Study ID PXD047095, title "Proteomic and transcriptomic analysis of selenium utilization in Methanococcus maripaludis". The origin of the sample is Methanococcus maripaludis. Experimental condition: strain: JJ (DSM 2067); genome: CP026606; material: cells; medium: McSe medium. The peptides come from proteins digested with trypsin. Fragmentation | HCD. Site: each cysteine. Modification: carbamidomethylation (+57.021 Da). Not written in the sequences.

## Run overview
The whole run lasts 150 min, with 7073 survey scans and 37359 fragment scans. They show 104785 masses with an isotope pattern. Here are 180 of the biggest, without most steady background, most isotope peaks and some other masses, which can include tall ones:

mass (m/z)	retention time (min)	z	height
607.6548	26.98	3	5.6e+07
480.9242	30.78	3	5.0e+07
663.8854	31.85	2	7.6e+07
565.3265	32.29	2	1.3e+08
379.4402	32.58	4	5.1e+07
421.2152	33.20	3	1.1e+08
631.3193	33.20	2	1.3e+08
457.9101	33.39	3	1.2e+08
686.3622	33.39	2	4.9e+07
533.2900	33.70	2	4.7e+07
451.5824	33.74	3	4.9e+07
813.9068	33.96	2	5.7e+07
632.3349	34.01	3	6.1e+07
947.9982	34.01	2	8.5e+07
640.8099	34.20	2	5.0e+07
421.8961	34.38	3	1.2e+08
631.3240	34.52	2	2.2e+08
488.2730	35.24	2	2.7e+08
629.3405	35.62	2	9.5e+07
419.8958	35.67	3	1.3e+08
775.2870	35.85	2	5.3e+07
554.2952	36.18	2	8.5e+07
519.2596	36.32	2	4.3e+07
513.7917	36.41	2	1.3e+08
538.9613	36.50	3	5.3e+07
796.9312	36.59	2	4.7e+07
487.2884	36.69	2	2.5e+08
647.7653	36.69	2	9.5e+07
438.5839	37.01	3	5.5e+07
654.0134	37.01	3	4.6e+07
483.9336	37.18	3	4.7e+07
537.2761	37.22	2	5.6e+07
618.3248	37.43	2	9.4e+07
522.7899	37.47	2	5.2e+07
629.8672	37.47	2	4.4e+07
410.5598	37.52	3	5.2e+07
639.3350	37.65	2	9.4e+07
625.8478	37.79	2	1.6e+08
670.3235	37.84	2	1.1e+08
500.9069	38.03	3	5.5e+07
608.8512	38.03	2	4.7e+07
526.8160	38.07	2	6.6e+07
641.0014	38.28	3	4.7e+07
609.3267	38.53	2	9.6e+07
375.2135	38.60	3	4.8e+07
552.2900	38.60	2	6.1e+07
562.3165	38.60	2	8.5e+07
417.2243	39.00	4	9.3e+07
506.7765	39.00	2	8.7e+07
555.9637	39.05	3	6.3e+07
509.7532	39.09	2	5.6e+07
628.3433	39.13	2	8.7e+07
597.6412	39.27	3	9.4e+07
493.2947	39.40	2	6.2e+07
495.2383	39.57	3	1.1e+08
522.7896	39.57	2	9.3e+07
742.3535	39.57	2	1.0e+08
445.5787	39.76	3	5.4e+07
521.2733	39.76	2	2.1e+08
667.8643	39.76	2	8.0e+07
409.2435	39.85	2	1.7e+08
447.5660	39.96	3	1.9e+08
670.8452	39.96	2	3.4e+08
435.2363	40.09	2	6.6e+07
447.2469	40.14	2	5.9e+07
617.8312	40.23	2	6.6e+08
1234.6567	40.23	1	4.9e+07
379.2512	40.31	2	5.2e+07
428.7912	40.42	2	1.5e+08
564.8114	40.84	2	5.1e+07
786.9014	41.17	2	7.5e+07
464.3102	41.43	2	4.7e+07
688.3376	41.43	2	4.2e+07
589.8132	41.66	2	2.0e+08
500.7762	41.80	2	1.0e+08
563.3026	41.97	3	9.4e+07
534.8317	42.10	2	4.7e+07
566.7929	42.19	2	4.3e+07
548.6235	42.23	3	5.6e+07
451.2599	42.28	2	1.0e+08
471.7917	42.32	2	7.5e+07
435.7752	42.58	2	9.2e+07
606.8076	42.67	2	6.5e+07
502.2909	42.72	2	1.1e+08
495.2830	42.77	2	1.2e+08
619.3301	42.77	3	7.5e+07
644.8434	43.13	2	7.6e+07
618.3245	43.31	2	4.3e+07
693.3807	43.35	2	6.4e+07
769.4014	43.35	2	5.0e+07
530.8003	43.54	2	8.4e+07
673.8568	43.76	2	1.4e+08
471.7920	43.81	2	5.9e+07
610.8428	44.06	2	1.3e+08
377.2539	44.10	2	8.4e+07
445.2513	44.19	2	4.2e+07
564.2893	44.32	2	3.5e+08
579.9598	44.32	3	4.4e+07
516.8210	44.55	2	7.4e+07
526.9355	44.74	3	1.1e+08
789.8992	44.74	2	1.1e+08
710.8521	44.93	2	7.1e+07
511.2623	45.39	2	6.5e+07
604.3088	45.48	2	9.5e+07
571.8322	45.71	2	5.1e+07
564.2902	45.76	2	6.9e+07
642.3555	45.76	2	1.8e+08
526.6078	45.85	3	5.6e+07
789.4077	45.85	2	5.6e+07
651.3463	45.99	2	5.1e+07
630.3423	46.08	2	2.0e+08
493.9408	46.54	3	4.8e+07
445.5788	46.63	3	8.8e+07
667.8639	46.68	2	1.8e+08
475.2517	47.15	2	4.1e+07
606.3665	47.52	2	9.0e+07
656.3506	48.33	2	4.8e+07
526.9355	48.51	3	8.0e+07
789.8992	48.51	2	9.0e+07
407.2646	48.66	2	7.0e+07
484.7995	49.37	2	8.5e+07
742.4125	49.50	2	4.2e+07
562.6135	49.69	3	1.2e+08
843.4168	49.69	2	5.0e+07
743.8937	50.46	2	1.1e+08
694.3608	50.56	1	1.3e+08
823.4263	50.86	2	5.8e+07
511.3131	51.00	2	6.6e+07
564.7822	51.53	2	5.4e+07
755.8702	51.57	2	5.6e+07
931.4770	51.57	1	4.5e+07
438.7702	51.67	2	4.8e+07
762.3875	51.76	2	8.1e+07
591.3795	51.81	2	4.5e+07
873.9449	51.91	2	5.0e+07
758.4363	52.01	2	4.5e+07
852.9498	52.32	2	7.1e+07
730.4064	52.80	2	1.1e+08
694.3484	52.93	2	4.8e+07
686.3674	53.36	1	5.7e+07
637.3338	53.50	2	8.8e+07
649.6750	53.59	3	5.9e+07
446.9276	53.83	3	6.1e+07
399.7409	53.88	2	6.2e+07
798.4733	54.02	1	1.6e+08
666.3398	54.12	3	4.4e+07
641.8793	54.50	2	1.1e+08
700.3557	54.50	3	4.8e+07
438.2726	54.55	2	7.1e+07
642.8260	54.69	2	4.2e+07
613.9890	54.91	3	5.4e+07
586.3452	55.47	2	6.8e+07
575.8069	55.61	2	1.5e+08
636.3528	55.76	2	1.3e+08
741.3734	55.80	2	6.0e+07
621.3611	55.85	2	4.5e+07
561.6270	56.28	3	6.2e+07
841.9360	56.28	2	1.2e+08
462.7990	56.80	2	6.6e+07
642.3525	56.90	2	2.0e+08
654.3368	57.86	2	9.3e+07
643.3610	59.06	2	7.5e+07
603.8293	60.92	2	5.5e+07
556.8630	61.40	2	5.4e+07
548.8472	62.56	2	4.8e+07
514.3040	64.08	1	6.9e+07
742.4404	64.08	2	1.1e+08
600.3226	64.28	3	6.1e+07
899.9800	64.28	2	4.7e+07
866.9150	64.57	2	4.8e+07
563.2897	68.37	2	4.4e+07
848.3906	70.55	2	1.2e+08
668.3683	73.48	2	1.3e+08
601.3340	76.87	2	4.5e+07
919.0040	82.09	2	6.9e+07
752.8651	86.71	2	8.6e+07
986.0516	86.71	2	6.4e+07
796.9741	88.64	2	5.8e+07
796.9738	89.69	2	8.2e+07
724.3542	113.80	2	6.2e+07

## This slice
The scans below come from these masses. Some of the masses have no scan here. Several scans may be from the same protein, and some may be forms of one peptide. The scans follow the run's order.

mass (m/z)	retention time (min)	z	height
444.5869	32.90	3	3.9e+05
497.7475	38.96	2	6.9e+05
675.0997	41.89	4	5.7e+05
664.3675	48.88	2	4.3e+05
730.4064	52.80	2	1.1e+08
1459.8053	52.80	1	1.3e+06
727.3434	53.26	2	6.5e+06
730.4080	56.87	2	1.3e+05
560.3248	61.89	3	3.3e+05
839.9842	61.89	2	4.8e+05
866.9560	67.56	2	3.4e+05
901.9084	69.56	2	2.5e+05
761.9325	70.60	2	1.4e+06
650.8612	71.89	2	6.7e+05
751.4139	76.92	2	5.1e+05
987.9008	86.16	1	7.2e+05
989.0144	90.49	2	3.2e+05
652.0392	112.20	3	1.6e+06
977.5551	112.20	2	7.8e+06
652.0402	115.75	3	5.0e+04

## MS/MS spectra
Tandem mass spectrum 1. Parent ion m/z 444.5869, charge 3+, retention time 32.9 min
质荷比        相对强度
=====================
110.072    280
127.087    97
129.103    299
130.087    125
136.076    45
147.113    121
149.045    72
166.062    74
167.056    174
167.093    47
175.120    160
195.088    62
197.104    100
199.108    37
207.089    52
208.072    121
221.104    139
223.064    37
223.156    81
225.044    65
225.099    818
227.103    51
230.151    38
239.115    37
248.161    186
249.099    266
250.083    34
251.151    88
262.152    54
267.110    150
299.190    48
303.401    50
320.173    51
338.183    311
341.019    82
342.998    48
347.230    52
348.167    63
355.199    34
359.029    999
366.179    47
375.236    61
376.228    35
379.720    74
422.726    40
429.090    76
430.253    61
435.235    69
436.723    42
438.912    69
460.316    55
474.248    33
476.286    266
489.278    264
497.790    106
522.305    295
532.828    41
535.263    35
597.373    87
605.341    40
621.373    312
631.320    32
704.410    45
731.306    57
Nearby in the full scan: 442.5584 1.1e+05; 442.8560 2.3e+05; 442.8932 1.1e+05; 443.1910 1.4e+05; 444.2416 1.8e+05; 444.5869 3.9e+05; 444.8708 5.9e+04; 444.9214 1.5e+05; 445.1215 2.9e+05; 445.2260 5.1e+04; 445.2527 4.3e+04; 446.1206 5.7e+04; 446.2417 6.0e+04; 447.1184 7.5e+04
Interpretation: SHIPEK[Carbamyl]HLVTK
Estimated probability: 0.85
Could also be: none of these 0.15
Source protein: Large ribosomal subunit protein uL5 (rpl5, Q6LXE0)
Peak assignments: 147.113 (y(1)), 248.161 (y(2)), 347.230 (y(3)), 460.316 (y(4)), 597.373 (y(5)), 299.190 (y(5)^2), 497.790 (y(8)^2), 225.099 (b(2)), 338.183 (b(3)), 435.235 (b(4)), 436.723 (b(7)^2), 129.103 (y(1)-18), 130.087 (y(1)-17), 230.151 (y(2)-18), 376.228 (y(6)-17^2), 489.278 (y(8)-17^2), 207.089 (b(2)-18), 320.173 (b(3)-18), 197.104 (a(2)), 438.912 (p-17^3), 535.263 (internal-PEK[Carbamyl]H), 110.072 (H immonium)

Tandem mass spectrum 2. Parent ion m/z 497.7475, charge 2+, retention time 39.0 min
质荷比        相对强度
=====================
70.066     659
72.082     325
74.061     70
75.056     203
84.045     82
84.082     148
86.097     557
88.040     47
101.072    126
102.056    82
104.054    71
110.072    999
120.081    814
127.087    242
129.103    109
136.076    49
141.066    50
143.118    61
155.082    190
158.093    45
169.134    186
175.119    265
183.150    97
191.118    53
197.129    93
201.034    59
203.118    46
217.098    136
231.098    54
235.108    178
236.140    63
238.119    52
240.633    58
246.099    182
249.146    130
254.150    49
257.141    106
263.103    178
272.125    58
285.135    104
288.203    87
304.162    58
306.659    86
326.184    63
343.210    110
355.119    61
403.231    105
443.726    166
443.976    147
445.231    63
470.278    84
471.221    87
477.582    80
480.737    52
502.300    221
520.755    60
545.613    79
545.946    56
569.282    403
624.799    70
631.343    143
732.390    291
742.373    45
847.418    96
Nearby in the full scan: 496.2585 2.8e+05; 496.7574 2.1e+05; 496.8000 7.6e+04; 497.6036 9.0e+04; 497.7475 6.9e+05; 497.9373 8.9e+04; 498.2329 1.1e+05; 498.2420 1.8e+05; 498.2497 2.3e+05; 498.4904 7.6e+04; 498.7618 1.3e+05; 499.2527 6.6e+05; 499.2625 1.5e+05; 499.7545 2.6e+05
Interpretation: FDTEVVRE
Estimated probability: 0.99
Source protein: Large ribosomal subunit protein uL5 (rpl5, Q6LXE0)
Peak assignments: 304.162 (y(2)), 403.231 (y(3)), 502.300 (y(4)), 631.343 (y(5)), 732.390 (y(6)), 263.103 (b(2)), 235.108 (a(2)), 72.082 (V immonium), 74.061 (T immonium), 84.045 (E-18 immonium), 88.040 (D immonium), 102.056 (E immonium), 120.081 (F immonium)

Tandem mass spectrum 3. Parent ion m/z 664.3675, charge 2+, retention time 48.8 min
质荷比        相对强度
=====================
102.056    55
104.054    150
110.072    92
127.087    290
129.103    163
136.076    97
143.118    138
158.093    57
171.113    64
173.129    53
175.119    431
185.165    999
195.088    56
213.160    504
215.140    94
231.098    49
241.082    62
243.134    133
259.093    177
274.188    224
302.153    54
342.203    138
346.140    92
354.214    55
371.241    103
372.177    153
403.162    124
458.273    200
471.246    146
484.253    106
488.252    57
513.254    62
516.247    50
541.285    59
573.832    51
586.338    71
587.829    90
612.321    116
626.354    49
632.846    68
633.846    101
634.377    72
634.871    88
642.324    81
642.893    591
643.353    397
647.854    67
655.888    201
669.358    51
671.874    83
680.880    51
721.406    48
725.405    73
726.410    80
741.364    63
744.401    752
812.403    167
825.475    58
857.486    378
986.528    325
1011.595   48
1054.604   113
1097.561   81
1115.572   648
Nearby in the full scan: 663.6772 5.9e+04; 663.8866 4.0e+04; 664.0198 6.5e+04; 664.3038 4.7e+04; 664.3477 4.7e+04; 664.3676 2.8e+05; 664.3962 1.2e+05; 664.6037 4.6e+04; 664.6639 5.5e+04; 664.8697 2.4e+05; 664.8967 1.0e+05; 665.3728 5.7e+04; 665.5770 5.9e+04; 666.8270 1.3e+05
Interpretation: VIEELTGQSPVR
Estimated probability: 0.99
Source protein: Large ribosomal subunit protein uL5 (rpl5, Q6LXE0)
Peak assignments: 175.119 (y(1)), 274.188 (y(2)), 371.241 (y(3)), 458.273 (y(4)), 586.338 (y(5)), 643.353 (y(6)), 744.401 (y(7)), 857.486 (y(8)), 986.528 (y(9)), 1115.572 (y(10)), 213.160 (b(2)), 342.203 (b(3)), 471.246 (b(4)), 158.093 (y(1)-17), 354.214 (y(3)-17), 1097.561 (y(10)-18), 185.165 (a(2)), 215.140 (internal-LT), 231.098 (internal-EE-28), 241.082 (internal-EE-18), 243.134 (internal-IE), 259.093 (internal-EE), 372.177 (internal-IEE), 102.056 (E immonium)

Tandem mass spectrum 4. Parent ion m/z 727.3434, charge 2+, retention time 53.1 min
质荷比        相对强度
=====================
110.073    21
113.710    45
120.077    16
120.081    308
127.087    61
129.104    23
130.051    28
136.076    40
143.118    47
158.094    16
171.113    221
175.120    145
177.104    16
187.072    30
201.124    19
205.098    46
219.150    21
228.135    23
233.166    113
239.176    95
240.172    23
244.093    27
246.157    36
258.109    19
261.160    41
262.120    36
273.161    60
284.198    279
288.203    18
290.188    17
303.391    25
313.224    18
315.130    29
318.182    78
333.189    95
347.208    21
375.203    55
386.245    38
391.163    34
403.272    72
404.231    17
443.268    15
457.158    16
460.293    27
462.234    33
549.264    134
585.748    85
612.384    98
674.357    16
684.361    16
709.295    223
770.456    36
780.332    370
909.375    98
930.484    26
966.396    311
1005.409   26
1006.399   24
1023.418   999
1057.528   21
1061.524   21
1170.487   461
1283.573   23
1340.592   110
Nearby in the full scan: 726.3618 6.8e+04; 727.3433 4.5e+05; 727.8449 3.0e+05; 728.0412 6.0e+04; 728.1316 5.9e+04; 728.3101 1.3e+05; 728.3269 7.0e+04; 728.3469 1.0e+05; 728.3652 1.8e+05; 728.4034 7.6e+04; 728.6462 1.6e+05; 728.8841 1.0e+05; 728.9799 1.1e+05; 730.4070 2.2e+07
Interpretation: IGLFGGEACSESAR
Estimated probability: 0.99
Source protein: Phenylacetate--CoA ligase (H0S71_05705, A0A7J9P8D3)
Peak assignments: 175.120 (y(1)), 246.157 (y(2)), 333.189 (y(3)), 462.234 (y(4)), 549.264 (y(5)), 709.295 (y(6)), 780.332 (y(7)), 909.375 (y(8)), 966.396 (y(9)), 1023.418 (y(10)), 1170.487 (y(11)), 585.748 (y(11)^2), 1283.573 (y(12)), 1340.592 (y(13)), 171.113 (b(2)), 284.198 (b(3)), 674.357 (b(7)), 158.094 (y(1)-17), 1005.409 (y(10)-18), 1006.399 (y(10)-17), 143.118 (a(2)), 177.104 (internal-FG-28), 187.072 (internal-GE), 205.098 (internal-FG), 233.166 (internal-LF-28), 244.093 (internal-GGE), 258.109 (internal-GEA), 261.160 (internal-LF), 262.120 (internal-FGG), 315.130 (internal-GGEA), 318.182 (internal-GLF), 375.203 (internal-GLFG), 391.163 (internal-FGGE), 120.081 (F immonium)

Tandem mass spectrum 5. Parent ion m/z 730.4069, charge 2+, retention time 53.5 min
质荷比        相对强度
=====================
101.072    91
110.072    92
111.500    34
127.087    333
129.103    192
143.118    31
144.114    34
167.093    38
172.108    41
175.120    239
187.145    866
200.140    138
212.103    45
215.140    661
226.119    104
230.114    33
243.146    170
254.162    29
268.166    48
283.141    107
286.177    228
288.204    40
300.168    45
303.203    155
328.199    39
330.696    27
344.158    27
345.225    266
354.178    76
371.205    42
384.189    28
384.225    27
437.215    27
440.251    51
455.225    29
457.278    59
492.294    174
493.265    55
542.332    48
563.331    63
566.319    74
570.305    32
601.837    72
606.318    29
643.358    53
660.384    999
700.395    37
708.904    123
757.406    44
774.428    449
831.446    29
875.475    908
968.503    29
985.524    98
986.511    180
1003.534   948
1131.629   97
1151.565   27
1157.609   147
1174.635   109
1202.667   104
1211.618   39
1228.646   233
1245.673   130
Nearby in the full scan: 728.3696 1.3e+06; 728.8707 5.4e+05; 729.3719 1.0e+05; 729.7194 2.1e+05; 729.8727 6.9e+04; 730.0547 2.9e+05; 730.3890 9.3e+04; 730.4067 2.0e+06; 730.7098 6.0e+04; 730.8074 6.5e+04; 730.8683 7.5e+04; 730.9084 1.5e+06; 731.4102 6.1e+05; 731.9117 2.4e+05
Interpretation: TLAK[Carbamyl]QTNPAFGIR
Estimated probability: 0.90
Source protein: Large ribosomal subunit protein uL5 (rpl5, Q6LXE0)
Peak assignments: 175.120 (y(1)), 288.204 (y(2)), 345.225 (y(3)), 492.294 (y(4)), 563.331 (y(5)), 660.384 (y(6)), 330.696 (y(6)^2), 774.428 (y(7)), 875.475 (y(8)), 1003.534 (y(9)), 1174.635 (y(10)), 1245.673 (y(11)), 215.140 (b(2)), 286.177 (b(3)), 457.278 (b(4)), 328.199 (y(3)-17), 757.406 (y(7)-17), 985.524 (y(9)-18), 986.511 (y(9)-17), 493.265 (y(9)-18^2), 1157.609 (y(10)-17), 1228.646 (y(11)-17), 268.166 (b(3)-18), 440.251 (b(4)-17), 187.145 (a(2)), 212.103 (internal-NP), 230.114 (internal-QT), 243.146 (internal-AK[Carbamyl]), 283.141 (internal-NPA), 300.168 (internal-K[Carbamyl]Q), 344.158 (internal-QTN), 371.205 (internal-AK[Carbamyl]Q), 384.189 (internal-TNPA), 101.072 (Q immonium)

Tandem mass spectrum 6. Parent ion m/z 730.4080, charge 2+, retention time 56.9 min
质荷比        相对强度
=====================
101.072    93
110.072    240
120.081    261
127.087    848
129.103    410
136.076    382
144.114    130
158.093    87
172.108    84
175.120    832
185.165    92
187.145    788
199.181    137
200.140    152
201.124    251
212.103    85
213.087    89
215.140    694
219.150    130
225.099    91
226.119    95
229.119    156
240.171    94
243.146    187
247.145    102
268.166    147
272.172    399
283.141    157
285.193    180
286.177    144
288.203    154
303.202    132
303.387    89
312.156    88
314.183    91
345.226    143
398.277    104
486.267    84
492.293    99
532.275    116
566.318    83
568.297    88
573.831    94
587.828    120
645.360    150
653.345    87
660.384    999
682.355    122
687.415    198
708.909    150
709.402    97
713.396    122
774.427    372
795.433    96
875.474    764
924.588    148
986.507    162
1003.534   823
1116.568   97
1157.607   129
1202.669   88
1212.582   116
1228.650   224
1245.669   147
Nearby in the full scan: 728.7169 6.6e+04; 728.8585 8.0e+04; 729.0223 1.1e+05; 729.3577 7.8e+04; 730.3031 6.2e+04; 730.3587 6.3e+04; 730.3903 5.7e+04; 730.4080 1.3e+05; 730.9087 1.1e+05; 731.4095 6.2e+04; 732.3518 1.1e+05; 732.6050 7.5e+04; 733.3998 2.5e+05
Same precursor as scan 5, but 3 min later. Shared peaks include that scan's y(2), y(3), y(4), y(6), y(7), y(8), y(9) and y(11).
Interpretation: TLAK[Carbamyl]QTNPAFGIR
Estimated probability: 0.90
Source protein: Large ribosomal subunit protein uL5 (rpl5, Q6LXE0)
Peak assignments: 175.120 (y(1)), 288.203 (y(2)), 345.226 (y(3)), 492.293 (y(4)), 660.384 (y(6)), 774.427 (y(7)), 875.474 (y(8)), 1003.534 (y(9)), 1245.669 (y(11)), 215.140 (b(2)), 286.177 (b(3)), 158.093 (y(1)-17), 986.507 (y(9)-17), 1157.607 (y(10)-17), 1228.650 (y(11)-17), 268.166 (b(3)-18), 187.145 (a(2)), 212.103 (internal-NP), 243.146 (internal-AK[Carbamyl]), 283.141 (internal-NPA), 101.072 (Q immonium), 120.081 (F immonium)

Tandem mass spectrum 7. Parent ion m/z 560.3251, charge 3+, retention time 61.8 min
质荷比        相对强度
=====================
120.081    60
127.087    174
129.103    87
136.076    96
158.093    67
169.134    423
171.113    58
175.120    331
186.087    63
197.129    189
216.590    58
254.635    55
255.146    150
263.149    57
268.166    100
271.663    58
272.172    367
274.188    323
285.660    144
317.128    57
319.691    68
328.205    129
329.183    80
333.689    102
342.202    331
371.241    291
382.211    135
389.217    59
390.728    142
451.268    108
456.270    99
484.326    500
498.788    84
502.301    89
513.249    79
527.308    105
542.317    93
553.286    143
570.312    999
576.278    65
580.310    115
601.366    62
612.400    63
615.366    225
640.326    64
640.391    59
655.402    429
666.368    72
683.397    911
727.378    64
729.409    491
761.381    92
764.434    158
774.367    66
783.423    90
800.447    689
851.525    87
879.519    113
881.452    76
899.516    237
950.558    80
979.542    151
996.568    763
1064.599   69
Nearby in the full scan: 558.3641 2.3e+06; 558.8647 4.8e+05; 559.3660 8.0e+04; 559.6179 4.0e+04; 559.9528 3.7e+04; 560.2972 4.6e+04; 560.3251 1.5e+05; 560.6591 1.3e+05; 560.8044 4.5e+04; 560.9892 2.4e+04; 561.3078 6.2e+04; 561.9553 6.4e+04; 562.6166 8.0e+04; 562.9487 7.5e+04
Interpretation: RK[Carbamyl]QNLPVANMIVPR
Estimated probability: 0.85
Could also be: [Carbamyl]-RKQNLPVANMIVPR 0.05
Source protein: 2,3-bisphosphoglycerate-independent phosphoglycerate mutase (apgM, Q6LXB3)
Peak assignments, assuming the first: 175.120 (y(1)), 272.172 (y(2)), 371.241 (y(3)), 484.326 (y(4)), 615.366 (y(5)), 729.409 (y(6)), 800.447 (y(7)), 899.516 (y(8)), 996.568 (y(9)), 498.788 (y(9)^2), 456.270 (b(3)), 570.312 (b(4)), 285.660 (b(4)^2), 683.397 (b(5)), 342.202 (b(5)^2), 390.728 (b(6)^2), 879.519 (b(7)), 950.558 (b(8)), 1064.599 (b(9)), 158.093 (y(1)-17), 255.146 (y(2)-17), 783.423 (y(7)-17), 979.542 (y(9)-17), 553.286 (b(4)-17), 666.368 (b(5)-17), 333.689 (b(5)-17^2), 382.211 (b(6)-17^2), 542.317 (a(4)), 655.402 (a(5)), 851.525 (a(7)), 169.134 (internal-PV-28), 171.113 (internal-VA), 186.087 (internal-AN), 197.129 (internal-PV), 268.166 (internal-PVA), 317.128 (internal-ANM), 513.249 (internal-PVANM)

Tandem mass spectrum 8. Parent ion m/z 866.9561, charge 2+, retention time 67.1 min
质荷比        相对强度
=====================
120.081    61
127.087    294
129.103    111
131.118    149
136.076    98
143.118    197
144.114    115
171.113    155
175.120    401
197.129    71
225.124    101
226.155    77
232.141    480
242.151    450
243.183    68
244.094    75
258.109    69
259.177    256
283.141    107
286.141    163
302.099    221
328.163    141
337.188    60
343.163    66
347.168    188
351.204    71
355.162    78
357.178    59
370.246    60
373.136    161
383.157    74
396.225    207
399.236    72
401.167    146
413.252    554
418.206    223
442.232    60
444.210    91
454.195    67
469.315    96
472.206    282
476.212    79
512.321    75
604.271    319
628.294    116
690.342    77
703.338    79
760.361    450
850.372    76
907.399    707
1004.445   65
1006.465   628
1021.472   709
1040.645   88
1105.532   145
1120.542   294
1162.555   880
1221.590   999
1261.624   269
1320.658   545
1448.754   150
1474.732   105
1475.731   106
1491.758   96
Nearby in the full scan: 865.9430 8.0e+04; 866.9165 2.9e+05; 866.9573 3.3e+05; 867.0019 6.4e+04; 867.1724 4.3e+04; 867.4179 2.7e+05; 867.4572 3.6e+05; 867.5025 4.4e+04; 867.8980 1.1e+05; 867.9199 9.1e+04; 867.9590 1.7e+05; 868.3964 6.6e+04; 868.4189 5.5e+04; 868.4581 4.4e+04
Interpretation: IQK[Carbamyl]VTVNFGVGEAGDR
Estimated probability: 0.90
Source protein: Large ribosomal subunit protein uL5 (rpl5, Q6LXE0)
Peak assignments: 175.120 (y(1)), 347.168 (y(3)), 418.206 (y(4)), 604.271 (y(6)), 703.338 (y(7)), 760.361 (y(8)), 1021.472 (y(10)), 1120.542 (y(11)), 1221.590 (y(12)), 1320.658 (y(13)), 1491.758 (y(14)), 242.151 (b(2)), 413.252 (b(3)), 512.321 (b(4)), 1004.445 (y(10)-17), 1474.732 (y(14)-17), 225.124 (b(2)-17), 396.225 (b(3)-17), 244.094 (internal-AGD), 258.109 (internal-GEA), 286.141 (internal-VGE), 343.163 (internal-GVGE), 357.178 (internal-VGEA), 373.136 (internal-EAGD), 399.236 (internal-QK[Carbamyl]V), 120.081 (F immonium), 1475.731 (y(14)-17 isotope)

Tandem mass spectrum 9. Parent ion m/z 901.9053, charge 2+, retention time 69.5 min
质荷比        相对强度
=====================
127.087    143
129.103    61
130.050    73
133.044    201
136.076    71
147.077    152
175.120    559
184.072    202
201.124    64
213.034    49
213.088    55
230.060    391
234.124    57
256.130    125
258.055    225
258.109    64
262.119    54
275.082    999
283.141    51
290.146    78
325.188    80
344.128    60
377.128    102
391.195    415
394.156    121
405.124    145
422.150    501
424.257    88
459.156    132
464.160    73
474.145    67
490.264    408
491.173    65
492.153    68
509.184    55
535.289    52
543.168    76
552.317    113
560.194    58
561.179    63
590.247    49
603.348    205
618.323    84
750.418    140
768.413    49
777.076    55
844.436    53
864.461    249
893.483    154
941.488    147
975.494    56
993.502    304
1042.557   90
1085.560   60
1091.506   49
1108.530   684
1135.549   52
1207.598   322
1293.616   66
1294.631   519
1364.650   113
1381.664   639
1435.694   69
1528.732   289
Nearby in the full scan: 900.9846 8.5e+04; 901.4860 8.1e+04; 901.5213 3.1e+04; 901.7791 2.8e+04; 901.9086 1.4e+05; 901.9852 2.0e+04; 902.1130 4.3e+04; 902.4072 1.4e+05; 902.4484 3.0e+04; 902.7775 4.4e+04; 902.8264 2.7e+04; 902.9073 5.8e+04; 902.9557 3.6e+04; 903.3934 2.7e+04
Interpretation: CNFSSVDENFIVTDR
Estimated probability: 0.99
Source protein: 2,3-bisphosphoglycerate-independent phosphoglycerate mutase (apgM, Q6LXB3)
Peak assignments: 175.120 (y(1)), 290.146 (y(2)), 391.195 (y(3)), 490.264 (y(4)), 603.348 (y(5)), 750.418 (y(6)), 864.461 (y(7)), 993.502 (y(8)), 1108.530 (y(9)), 1207.598 (y(10)), 1294.631 (y(11)), 1381.664 (y(12)), 1528.732 (y(13)), 275.082 (b(2)), 422.150 (b(3)), 509.184 (b(4)), 975.494 (y(8)-18), 1091.506 (y(9)-17), 258.055 (b(2)-17), 405.124 (b(3)-17), 491.173 (b(4)-18), 492.153 (b(4)-17), 133.044 (a(1)), 394.156 (a(3)), 201.124 (internal-VT), 234.124 (internal-NF-28), 262.119 (internal-NF)

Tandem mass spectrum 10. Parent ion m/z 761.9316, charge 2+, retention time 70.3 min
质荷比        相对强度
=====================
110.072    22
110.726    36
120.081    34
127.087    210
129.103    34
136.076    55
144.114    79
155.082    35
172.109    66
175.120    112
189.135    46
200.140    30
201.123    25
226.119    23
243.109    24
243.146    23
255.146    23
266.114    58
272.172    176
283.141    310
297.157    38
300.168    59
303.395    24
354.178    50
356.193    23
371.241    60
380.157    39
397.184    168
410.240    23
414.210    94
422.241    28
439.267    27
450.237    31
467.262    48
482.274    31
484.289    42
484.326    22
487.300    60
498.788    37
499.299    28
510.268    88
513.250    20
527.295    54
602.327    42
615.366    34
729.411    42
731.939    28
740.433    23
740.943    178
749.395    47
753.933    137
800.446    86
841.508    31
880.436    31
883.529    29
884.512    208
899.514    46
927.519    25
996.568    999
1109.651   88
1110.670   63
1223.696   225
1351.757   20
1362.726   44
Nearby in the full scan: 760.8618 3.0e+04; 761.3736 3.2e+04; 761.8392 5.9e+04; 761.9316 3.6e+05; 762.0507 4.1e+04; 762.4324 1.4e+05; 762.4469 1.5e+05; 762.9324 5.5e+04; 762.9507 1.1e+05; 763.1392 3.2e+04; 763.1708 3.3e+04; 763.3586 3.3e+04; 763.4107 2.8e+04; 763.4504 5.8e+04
Against scan 7, this peptide measures about 156.10 Da lighter. The peaks in common include that scan's y(3), y(4), y(5), y(6), y(7), y(8), y(9) and y(9)^2. Moved by the same mass: that scan's b(3) to 300.168 (b(2) here), b(4) to 414.210 (b(3) here), b(5) to 527.295 (b(4) here).
Interpretation: K[Carbamyl]QNLPVANMIVPR
Estimated probability: 0.80
Could also be: [Carbamyl]-KQNLPVANMIVPR 0.05
Source protein: 2,3-bisphosphoglycerate-independent phosphoglycerate mutase (apgM, Q6LXB3)
Peak assignments, assuming the first: 175.120 (y(1)), 272.172 (y(2)), 371.241 (y(3)), 484.326 (y(4)), 615.366 (y(5)), 729.411 (y(6)), 800.446 (y(7)), 899.514 (y(8)), 996.568 (y(9)), 498.788 (y(9)^2), 1109.651 (y(10)), 1223.696 (y(11)), 1351.757 (y(12)), 300.168 (b(2)), 414.210 (b(3)), 527.295 (b(4)), 255.146 (y(2)-17), 283.141 (b(2)-17), 397.184 (b(3)-17), 510.268 (b(4)-17), 144.114 (a(1)), 499.299 (a(4)), 243.109 (internal-QN), 356.193 (internal-QNL), 513.250 (internal-PVANM)

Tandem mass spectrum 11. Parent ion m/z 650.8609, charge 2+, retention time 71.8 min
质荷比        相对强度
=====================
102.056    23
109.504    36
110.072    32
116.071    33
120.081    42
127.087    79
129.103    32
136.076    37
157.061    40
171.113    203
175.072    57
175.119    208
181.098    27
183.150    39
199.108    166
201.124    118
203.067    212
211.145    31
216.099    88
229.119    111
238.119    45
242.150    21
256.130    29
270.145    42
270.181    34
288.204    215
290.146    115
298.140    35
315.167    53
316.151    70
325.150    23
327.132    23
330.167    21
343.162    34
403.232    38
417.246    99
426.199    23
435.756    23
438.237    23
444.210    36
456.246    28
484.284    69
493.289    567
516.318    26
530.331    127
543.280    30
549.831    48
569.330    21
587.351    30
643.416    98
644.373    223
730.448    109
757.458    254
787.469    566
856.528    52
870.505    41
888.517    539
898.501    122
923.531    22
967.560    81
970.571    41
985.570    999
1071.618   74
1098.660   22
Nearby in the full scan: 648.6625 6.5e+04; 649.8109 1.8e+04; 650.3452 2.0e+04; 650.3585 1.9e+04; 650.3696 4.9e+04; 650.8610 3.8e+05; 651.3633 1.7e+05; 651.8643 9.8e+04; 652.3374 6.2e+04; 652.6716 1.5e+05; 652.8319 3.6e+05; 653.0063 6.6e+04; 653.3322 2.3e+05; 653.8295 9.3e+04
Interpretation: SDLPTGSLIELR
Estimated probability: 0.99
Source protein: Glyoxylase-like metal-dependent hydrolase (Beta-lactamase superfamily II) (HNP85_001553, A0A7J9NME8)
Peak assignments: 175.119 (y(1)), 288.204 (y(2)), 417.246 (y(3)), 530.331 (y(4)), 643.416 (y(5)), 730.448 (y(6)), 787.469 (y(7)), 888.517 (y(8)), 985.570 (y(9)), 493.289 (y(9)^2), 1098.660 (y(10)), 549.831 (y(10)^2), 203.067 (b(2)), 316.151 (b(3)), 870.505 (y(8)-18), 435.756 (y(8)-18^2), 967.560 (y(9)-18), 484.284 (y(9)-18^2), 298.140 (b(3)-18), 175.072 (a(2)), 171.113 (internal-PT-28), 181.098 (internal-PT-18), 183.150 (internal-LP-28), 199.108 (internal-PT), 201.124 (internal-SL), 211.145 (internal-LP), 229.119 (internal-DL), 238.119 (internal-PTG-18), 256.130 (internal-PTG), 343.162 (internal-PTGS), 456.246 (internal-PTGSL), 569.330 (internal-PTGSLI), 102.056 (E immonium)

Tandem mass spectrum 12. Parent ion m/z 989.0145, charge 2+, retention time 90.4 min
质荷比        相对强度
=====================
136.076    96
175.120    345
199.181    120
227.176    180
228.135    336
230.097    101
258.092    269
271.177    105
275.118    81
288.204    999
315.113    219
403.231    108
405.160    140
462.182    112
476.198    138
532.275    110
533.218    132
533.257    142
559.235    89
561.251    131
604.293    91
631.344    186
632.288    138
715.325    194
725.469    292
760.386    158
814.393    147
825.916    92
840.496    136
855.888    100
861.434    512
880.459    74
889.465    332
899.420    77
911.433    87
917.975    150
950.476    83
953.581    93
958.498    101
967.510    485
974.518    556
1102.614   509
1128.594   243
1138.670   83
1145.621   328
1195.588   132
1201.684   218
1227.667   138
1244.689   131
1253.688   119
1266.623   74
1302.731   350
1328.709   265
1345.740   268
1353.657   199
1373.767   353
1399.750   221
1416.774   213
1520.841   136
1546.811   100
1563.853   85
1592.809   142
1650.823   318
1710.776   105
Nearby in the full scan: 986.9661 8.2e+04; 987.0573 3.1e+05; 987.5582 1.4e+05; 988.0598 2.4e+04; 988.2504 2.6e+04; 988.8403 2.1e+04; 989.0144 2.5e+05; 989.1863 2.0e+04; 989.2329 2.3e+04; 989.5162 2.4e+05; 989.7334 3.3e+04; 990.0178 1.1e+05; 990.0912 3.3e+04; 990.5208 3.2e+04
Interpretation: VGPCFATVK[Carbamyl]ITEVEDIR
Estimated probability: 0.90
Source protein: DNA primase DnaG (dnaG, Q6LXR3)
Peak assignments: 175.120 (y(1)), 288.204 (y(2)), 403.231 (y(3)), 532.275 (y(4)), 631.344 (y(5)), 760.386 (y(6)), 861.434 (y(7)), 974.518 (y(8)), 1145.621 (y(9)), 1244.689 (y(10)), 1345.740 (y(11)), 1416.774 (y(12)), 1563.853 (y(13)), 561.251 (b(5)), 632.288 (b(6)), 271.177 (y(2)-17), 1128.594 (y(9)-17), 1227.667 (y(10)-17), 1328.709 (y(11)-17), 1399.750 (y(12)-17), 1546.811 (y(13)-17), 715.325 (b(7)-18), 814.393 (b(8)-18), 533.257 (a(5)), 604.293 (a(6)), 230.097 (internal-PC-28), 258.092 (internal-PC), 315.113 (internal-GPC), 405.160 (internal-PCF), 462.182 (internal-GPCF), 476.198 (internal-PCFA)

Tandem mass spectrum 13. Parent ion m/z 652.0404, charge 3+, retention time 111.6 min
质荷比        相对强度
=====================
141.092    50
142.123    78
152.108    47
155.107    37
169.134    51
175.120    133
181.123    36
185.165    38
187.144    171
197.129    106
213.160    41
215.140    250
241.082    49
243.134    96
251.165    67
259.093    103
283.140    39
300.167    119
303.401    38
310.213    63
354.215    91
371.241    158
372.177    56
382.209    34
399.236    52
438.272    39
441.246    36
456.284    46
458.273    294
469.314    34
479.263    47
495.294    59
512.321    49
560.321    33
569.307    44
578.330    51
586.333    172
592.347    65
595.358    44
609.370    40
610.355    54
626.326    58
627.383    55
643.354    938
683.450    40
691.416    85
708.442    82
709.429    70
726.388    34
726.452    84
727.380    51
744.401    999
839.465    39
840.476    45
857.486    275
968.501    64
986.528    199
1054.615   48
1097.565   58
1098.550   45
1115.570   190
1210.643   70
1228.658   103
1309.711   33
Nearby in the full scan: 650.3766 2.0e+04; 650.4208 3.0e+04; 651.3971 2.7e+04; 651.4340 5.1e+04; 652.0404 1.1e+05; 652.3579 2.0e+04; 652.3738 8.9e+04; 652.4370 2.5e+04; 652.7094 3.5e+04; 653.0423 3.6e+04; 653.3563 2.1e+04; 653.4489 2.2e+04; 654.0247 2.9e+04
Relative to scan 3, this peptide measures about 626.38 Da heavier. Shared peaks include scan 3's y(3), y(4), y(5), y(6), y(7), y(8), y(9) and y(10).
Interpretation: LTIGAK[Carbamyl]VIEELTGQSPVR
Estimated probability: 0.90
Source protein: Large ribosomal subunit protein uL5 (rpl5, Q6LXE0)
Peak assignments: 175.120 (y(1)), 371.241 (y(3)), 458.273 (y(4)), 586.333 (y(5)), 643.354 (y(6)), 744.401 (y(7)), 857.486 (y(8)), 986.528 (y(9)), 1115.570 (y(10)), 1228.658 (y(11)), 215.140 (b(2)), 456.284 (b(5)), 627.383 (b(6)), 726.452 (b(7)), 354.215 (y(3)-17), 441.246 (y(4)-17), 569.307 (y(5)-17), 626.326 (y(6)-17), 726.388 (y(7)-18), 727.380 (y(7)-17), 1097.565 (y(10)-18), 1098.550 (y(10)-17), 1210.643 (y(11)-18), 1309.711 (y(12)-18), 197.129 (b(2)-18), 310.213 (b(3)-18), 438.272 (b(5)-18), 609.370 (b(6)-18), 610.355 (b(6)-17), 708.442 (b(7)-18), 709.429 (b(7)-17), 187.144 (a(2)), 185.165 (internal-VI-28), 213.160 (internal-VI), 241.082 (internal-EE-18), 243.134 (internal-IE), 259.093 (internal-EE), 300.167 (internal-GAK[Carbamyl]), 372.177 (internal-IEE), 399.236 (internal-GAK[Carbamyl]V)

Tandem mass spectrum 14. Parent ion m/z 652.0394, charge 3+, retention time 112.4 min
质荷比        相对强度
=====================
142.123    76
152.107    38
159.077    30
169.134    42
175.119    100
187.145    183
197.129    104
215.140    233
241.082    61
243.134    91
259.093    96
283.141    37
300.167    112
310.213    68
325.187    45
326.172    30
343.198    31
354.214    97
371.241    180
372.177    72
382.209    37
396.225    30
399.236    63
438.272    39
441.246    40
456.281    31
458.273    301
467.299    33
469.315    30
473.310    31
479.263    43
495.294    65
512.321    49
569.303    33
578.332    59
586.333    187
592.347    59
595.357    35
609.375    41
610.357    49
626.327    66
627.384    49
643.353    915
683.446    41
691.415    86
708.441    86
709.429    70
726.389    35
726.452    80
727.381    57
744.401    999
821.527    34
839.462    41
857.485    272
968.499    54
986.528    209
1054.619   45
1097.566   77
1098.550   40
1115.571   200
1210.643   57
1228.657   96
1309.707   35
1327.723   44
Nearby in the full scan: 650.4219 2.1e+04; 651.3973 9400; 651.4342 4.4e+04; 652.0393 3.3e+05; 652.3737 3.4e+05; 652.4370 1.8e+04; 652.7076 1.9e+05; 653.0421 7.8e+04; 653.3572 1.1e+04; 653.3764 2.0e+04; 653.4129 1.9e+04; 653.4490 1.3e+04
The same precursor as scan 13. The peaks in common include scan 13's y(4), y(5), y(6), y(7), y(8), y(9), y(10) and y(11).
Interpretation: LTIGAK[Carbamyl]VIEELTGQSPVR
Estimated probability: 0.90
Source protein: Large ribosomal subunit protein uL5 (rpl5, Q6LXE0)
Peak assignments: 175.119 (y(1)), 371.241 (y(3)), 458.273 (y(4)), 586.333 (y(5)), 643.353 (y(6)), 744.401 (y(7)), 857.485 (y(8)), 986.528 (y(9)), 1115.571 (y(10)), 1228.657 (y(11)), 1327.723 (y(12)), 215.140 (b(2)), 456.281 (b(5)), 627.384 (b(6)), 726.452 (b(7)), 354.214 (y(3)-17), 441.246 (y(4)-17), 569.303 (y(5)-17), 626.327 (y(6)-17), 726.389 (y(7)-18), 727.381 (y(7)-17), 1097.566 (y(10)-18), 1098.550 (y(10)-17), 1210.643 (y(11)-18), 1309.707 (y(12)-18), 197.129 (b(2)-18), 310.213 (b(3)-18), 438.272 (b(5)-18), 609.375 (b(6)-18), 610.357 (b(6)-17), 708.441 (b(7)-18), 709.429 (b(7)-17), 821.527 (b(8)-18), 187.145 (a(2)), 159.077 (internal-TG), 241.082 (internal-EE-18), 243.134 (internal-IE), 259.093 (internal-EE), 300.167 (internal-GAK[Carbamyl]), 343.198 (internal-TIGA), 372.177 (internal-IEE), 399.236 (internal-GAK[Carbamyl]V)

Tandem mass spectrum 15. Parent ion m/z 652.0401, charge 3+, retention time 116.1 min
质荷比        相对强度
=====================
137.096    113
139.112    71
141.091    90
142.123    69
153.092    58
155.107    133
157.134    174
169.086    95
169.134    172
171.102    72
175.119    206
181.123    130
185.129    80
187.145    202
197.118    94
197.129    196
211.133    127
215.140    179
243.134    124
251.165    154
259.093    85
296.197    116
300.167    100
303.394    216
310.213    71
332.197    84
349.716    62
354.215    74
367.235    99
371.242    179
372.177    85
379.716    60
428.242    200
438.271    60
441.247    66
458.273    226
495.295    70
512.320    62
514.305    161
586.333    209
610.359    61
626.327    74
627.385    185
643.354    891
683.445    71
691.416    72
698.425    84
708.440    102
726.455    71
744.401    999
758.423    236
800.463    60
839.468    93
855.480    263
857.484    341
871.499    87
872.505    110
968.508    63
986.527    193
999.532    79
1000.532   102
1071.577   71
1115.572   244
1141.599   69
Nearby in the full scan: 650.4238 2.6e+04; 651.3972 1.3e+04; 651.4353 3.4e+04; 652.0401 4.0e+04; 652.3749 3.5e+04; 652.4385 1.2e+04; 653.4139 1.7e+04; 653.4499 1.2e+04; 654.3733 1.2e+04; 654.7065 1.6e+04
Same precursor as scan 13, but 5 min later. Recurring here: scan 13's y(3), y(4), y(5), y(6), y(7), y(8), y(9) and y(10).
Interpretation: LTIGAK[Carbamyl]VIEELTGQSPVR
Estimated probability: 0.90
Source protein: Large ribosomal subunit protein uL5 (rpl5, Q6LXE0)
Peak assignments: 175.119 (y(1)), 371.242 (y(3)), 458.273 (y(4)), 586.333 (y(5)), 643.354 (y(6)), 744.401 (y(7)), 857.484 (y(8)), 986.527 (y(9)), 1115.572 (y(10)), 215.140 (b(2)), 627.385 (b(6)), 726.455 (b(7)), 354.215 (y(3)-17), 441.247 (y(4)-17), 626.327 (y(6)-17), 839.468 (y(8)-18), 197.129 (b(2)-18), 310.213 (b(3)-18), 367.235 (b(4)-18), 438.271 (b(5)-18), 610.359 (b(6)-17), 708.440 (b(7)-18), 187.145 (a(2)), 243.134 (internal-IE), 259.093 (internal-EE), 300.167 (internal-GAK[Carbamyl]), 372.177 (internal-IEE)

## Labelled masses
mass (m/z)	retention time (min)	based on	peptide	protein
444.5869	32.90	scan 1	SHIPEK[Carbamyl]HLVTK	rpl5
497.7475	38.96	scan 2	FDTEVVRE	rpl5
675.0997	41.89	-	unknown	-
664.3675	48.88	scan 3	VIEELTGQSPVR	rpl5
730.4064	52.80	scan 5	TLAK[Carbamyl]QTNPAFGIR	rpl5
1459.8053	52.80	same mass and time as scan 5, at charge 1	TLAK[Carbamyl]QTNPAFGIR	rpl5
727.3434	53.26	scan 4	IGLFGGEACSESAR	Phenylacetate--CoA ligase (A0A7J9P8D3)
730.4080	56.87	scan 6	TLAK[Carbamyl]QTNPAFGIR	rpl5
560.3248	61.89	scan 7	RK[Carbamyl]QNLPVANMIVPR (site uncertain)	apgM
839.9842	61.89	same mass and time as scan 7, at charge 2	RK[Carbamyl]QNLPVANMIVPR (site uncertain)	apgM
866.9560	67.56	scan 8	IQK[Carbamyl]VTVNFGVGEAGDR	rpl5
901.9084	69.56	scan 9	CNFSSVDENFIVTDR	apgM
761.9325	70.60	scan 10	K[Carbamyl]QNLPVANMIVPR (site uncertain)	apgM
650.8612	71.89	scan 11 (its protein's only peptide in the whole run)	SDLPTGSLIELR	Glyoxylase-like metal-dependent hydrolase (Beta-lactamase superfamily II) (A0A7J9NME8) (rests on one peptide)
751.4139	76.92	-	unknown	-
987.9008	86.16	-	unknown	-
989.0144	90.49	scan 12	VGPCFATVK[Carbamyl]ITEVEDIR	dnaG
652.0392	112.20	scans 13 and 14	LTIGAK[Carbamyl]VIEELTGQSPVR	rpl5
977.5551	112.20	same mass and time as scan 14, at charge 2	LTIGAK[Carbamyl]VIEELTGQSPVR	rpl5
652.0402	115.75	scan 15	LTIGAK[Carbamyl]VIEELTGQSPVR	rpl5

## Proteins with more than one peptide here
- Scans 1, 2, 3, 5, 6, 8, 13, 14 and 15: 6 peptides of Large ribosomal subunit protein uL5 (rpl5, Q6LXE0). These scans cover residues 17-63, 153-163 and 174-181 of its 181 residues.
- Scans 7, 9 and 10: 3 peptides of 2,3-bisphosphoglycerate-independent phosphoglycerate mutase (apgM, Q6LXB3). These scans cover residues 94-108 and 208-221 of its 406 residues.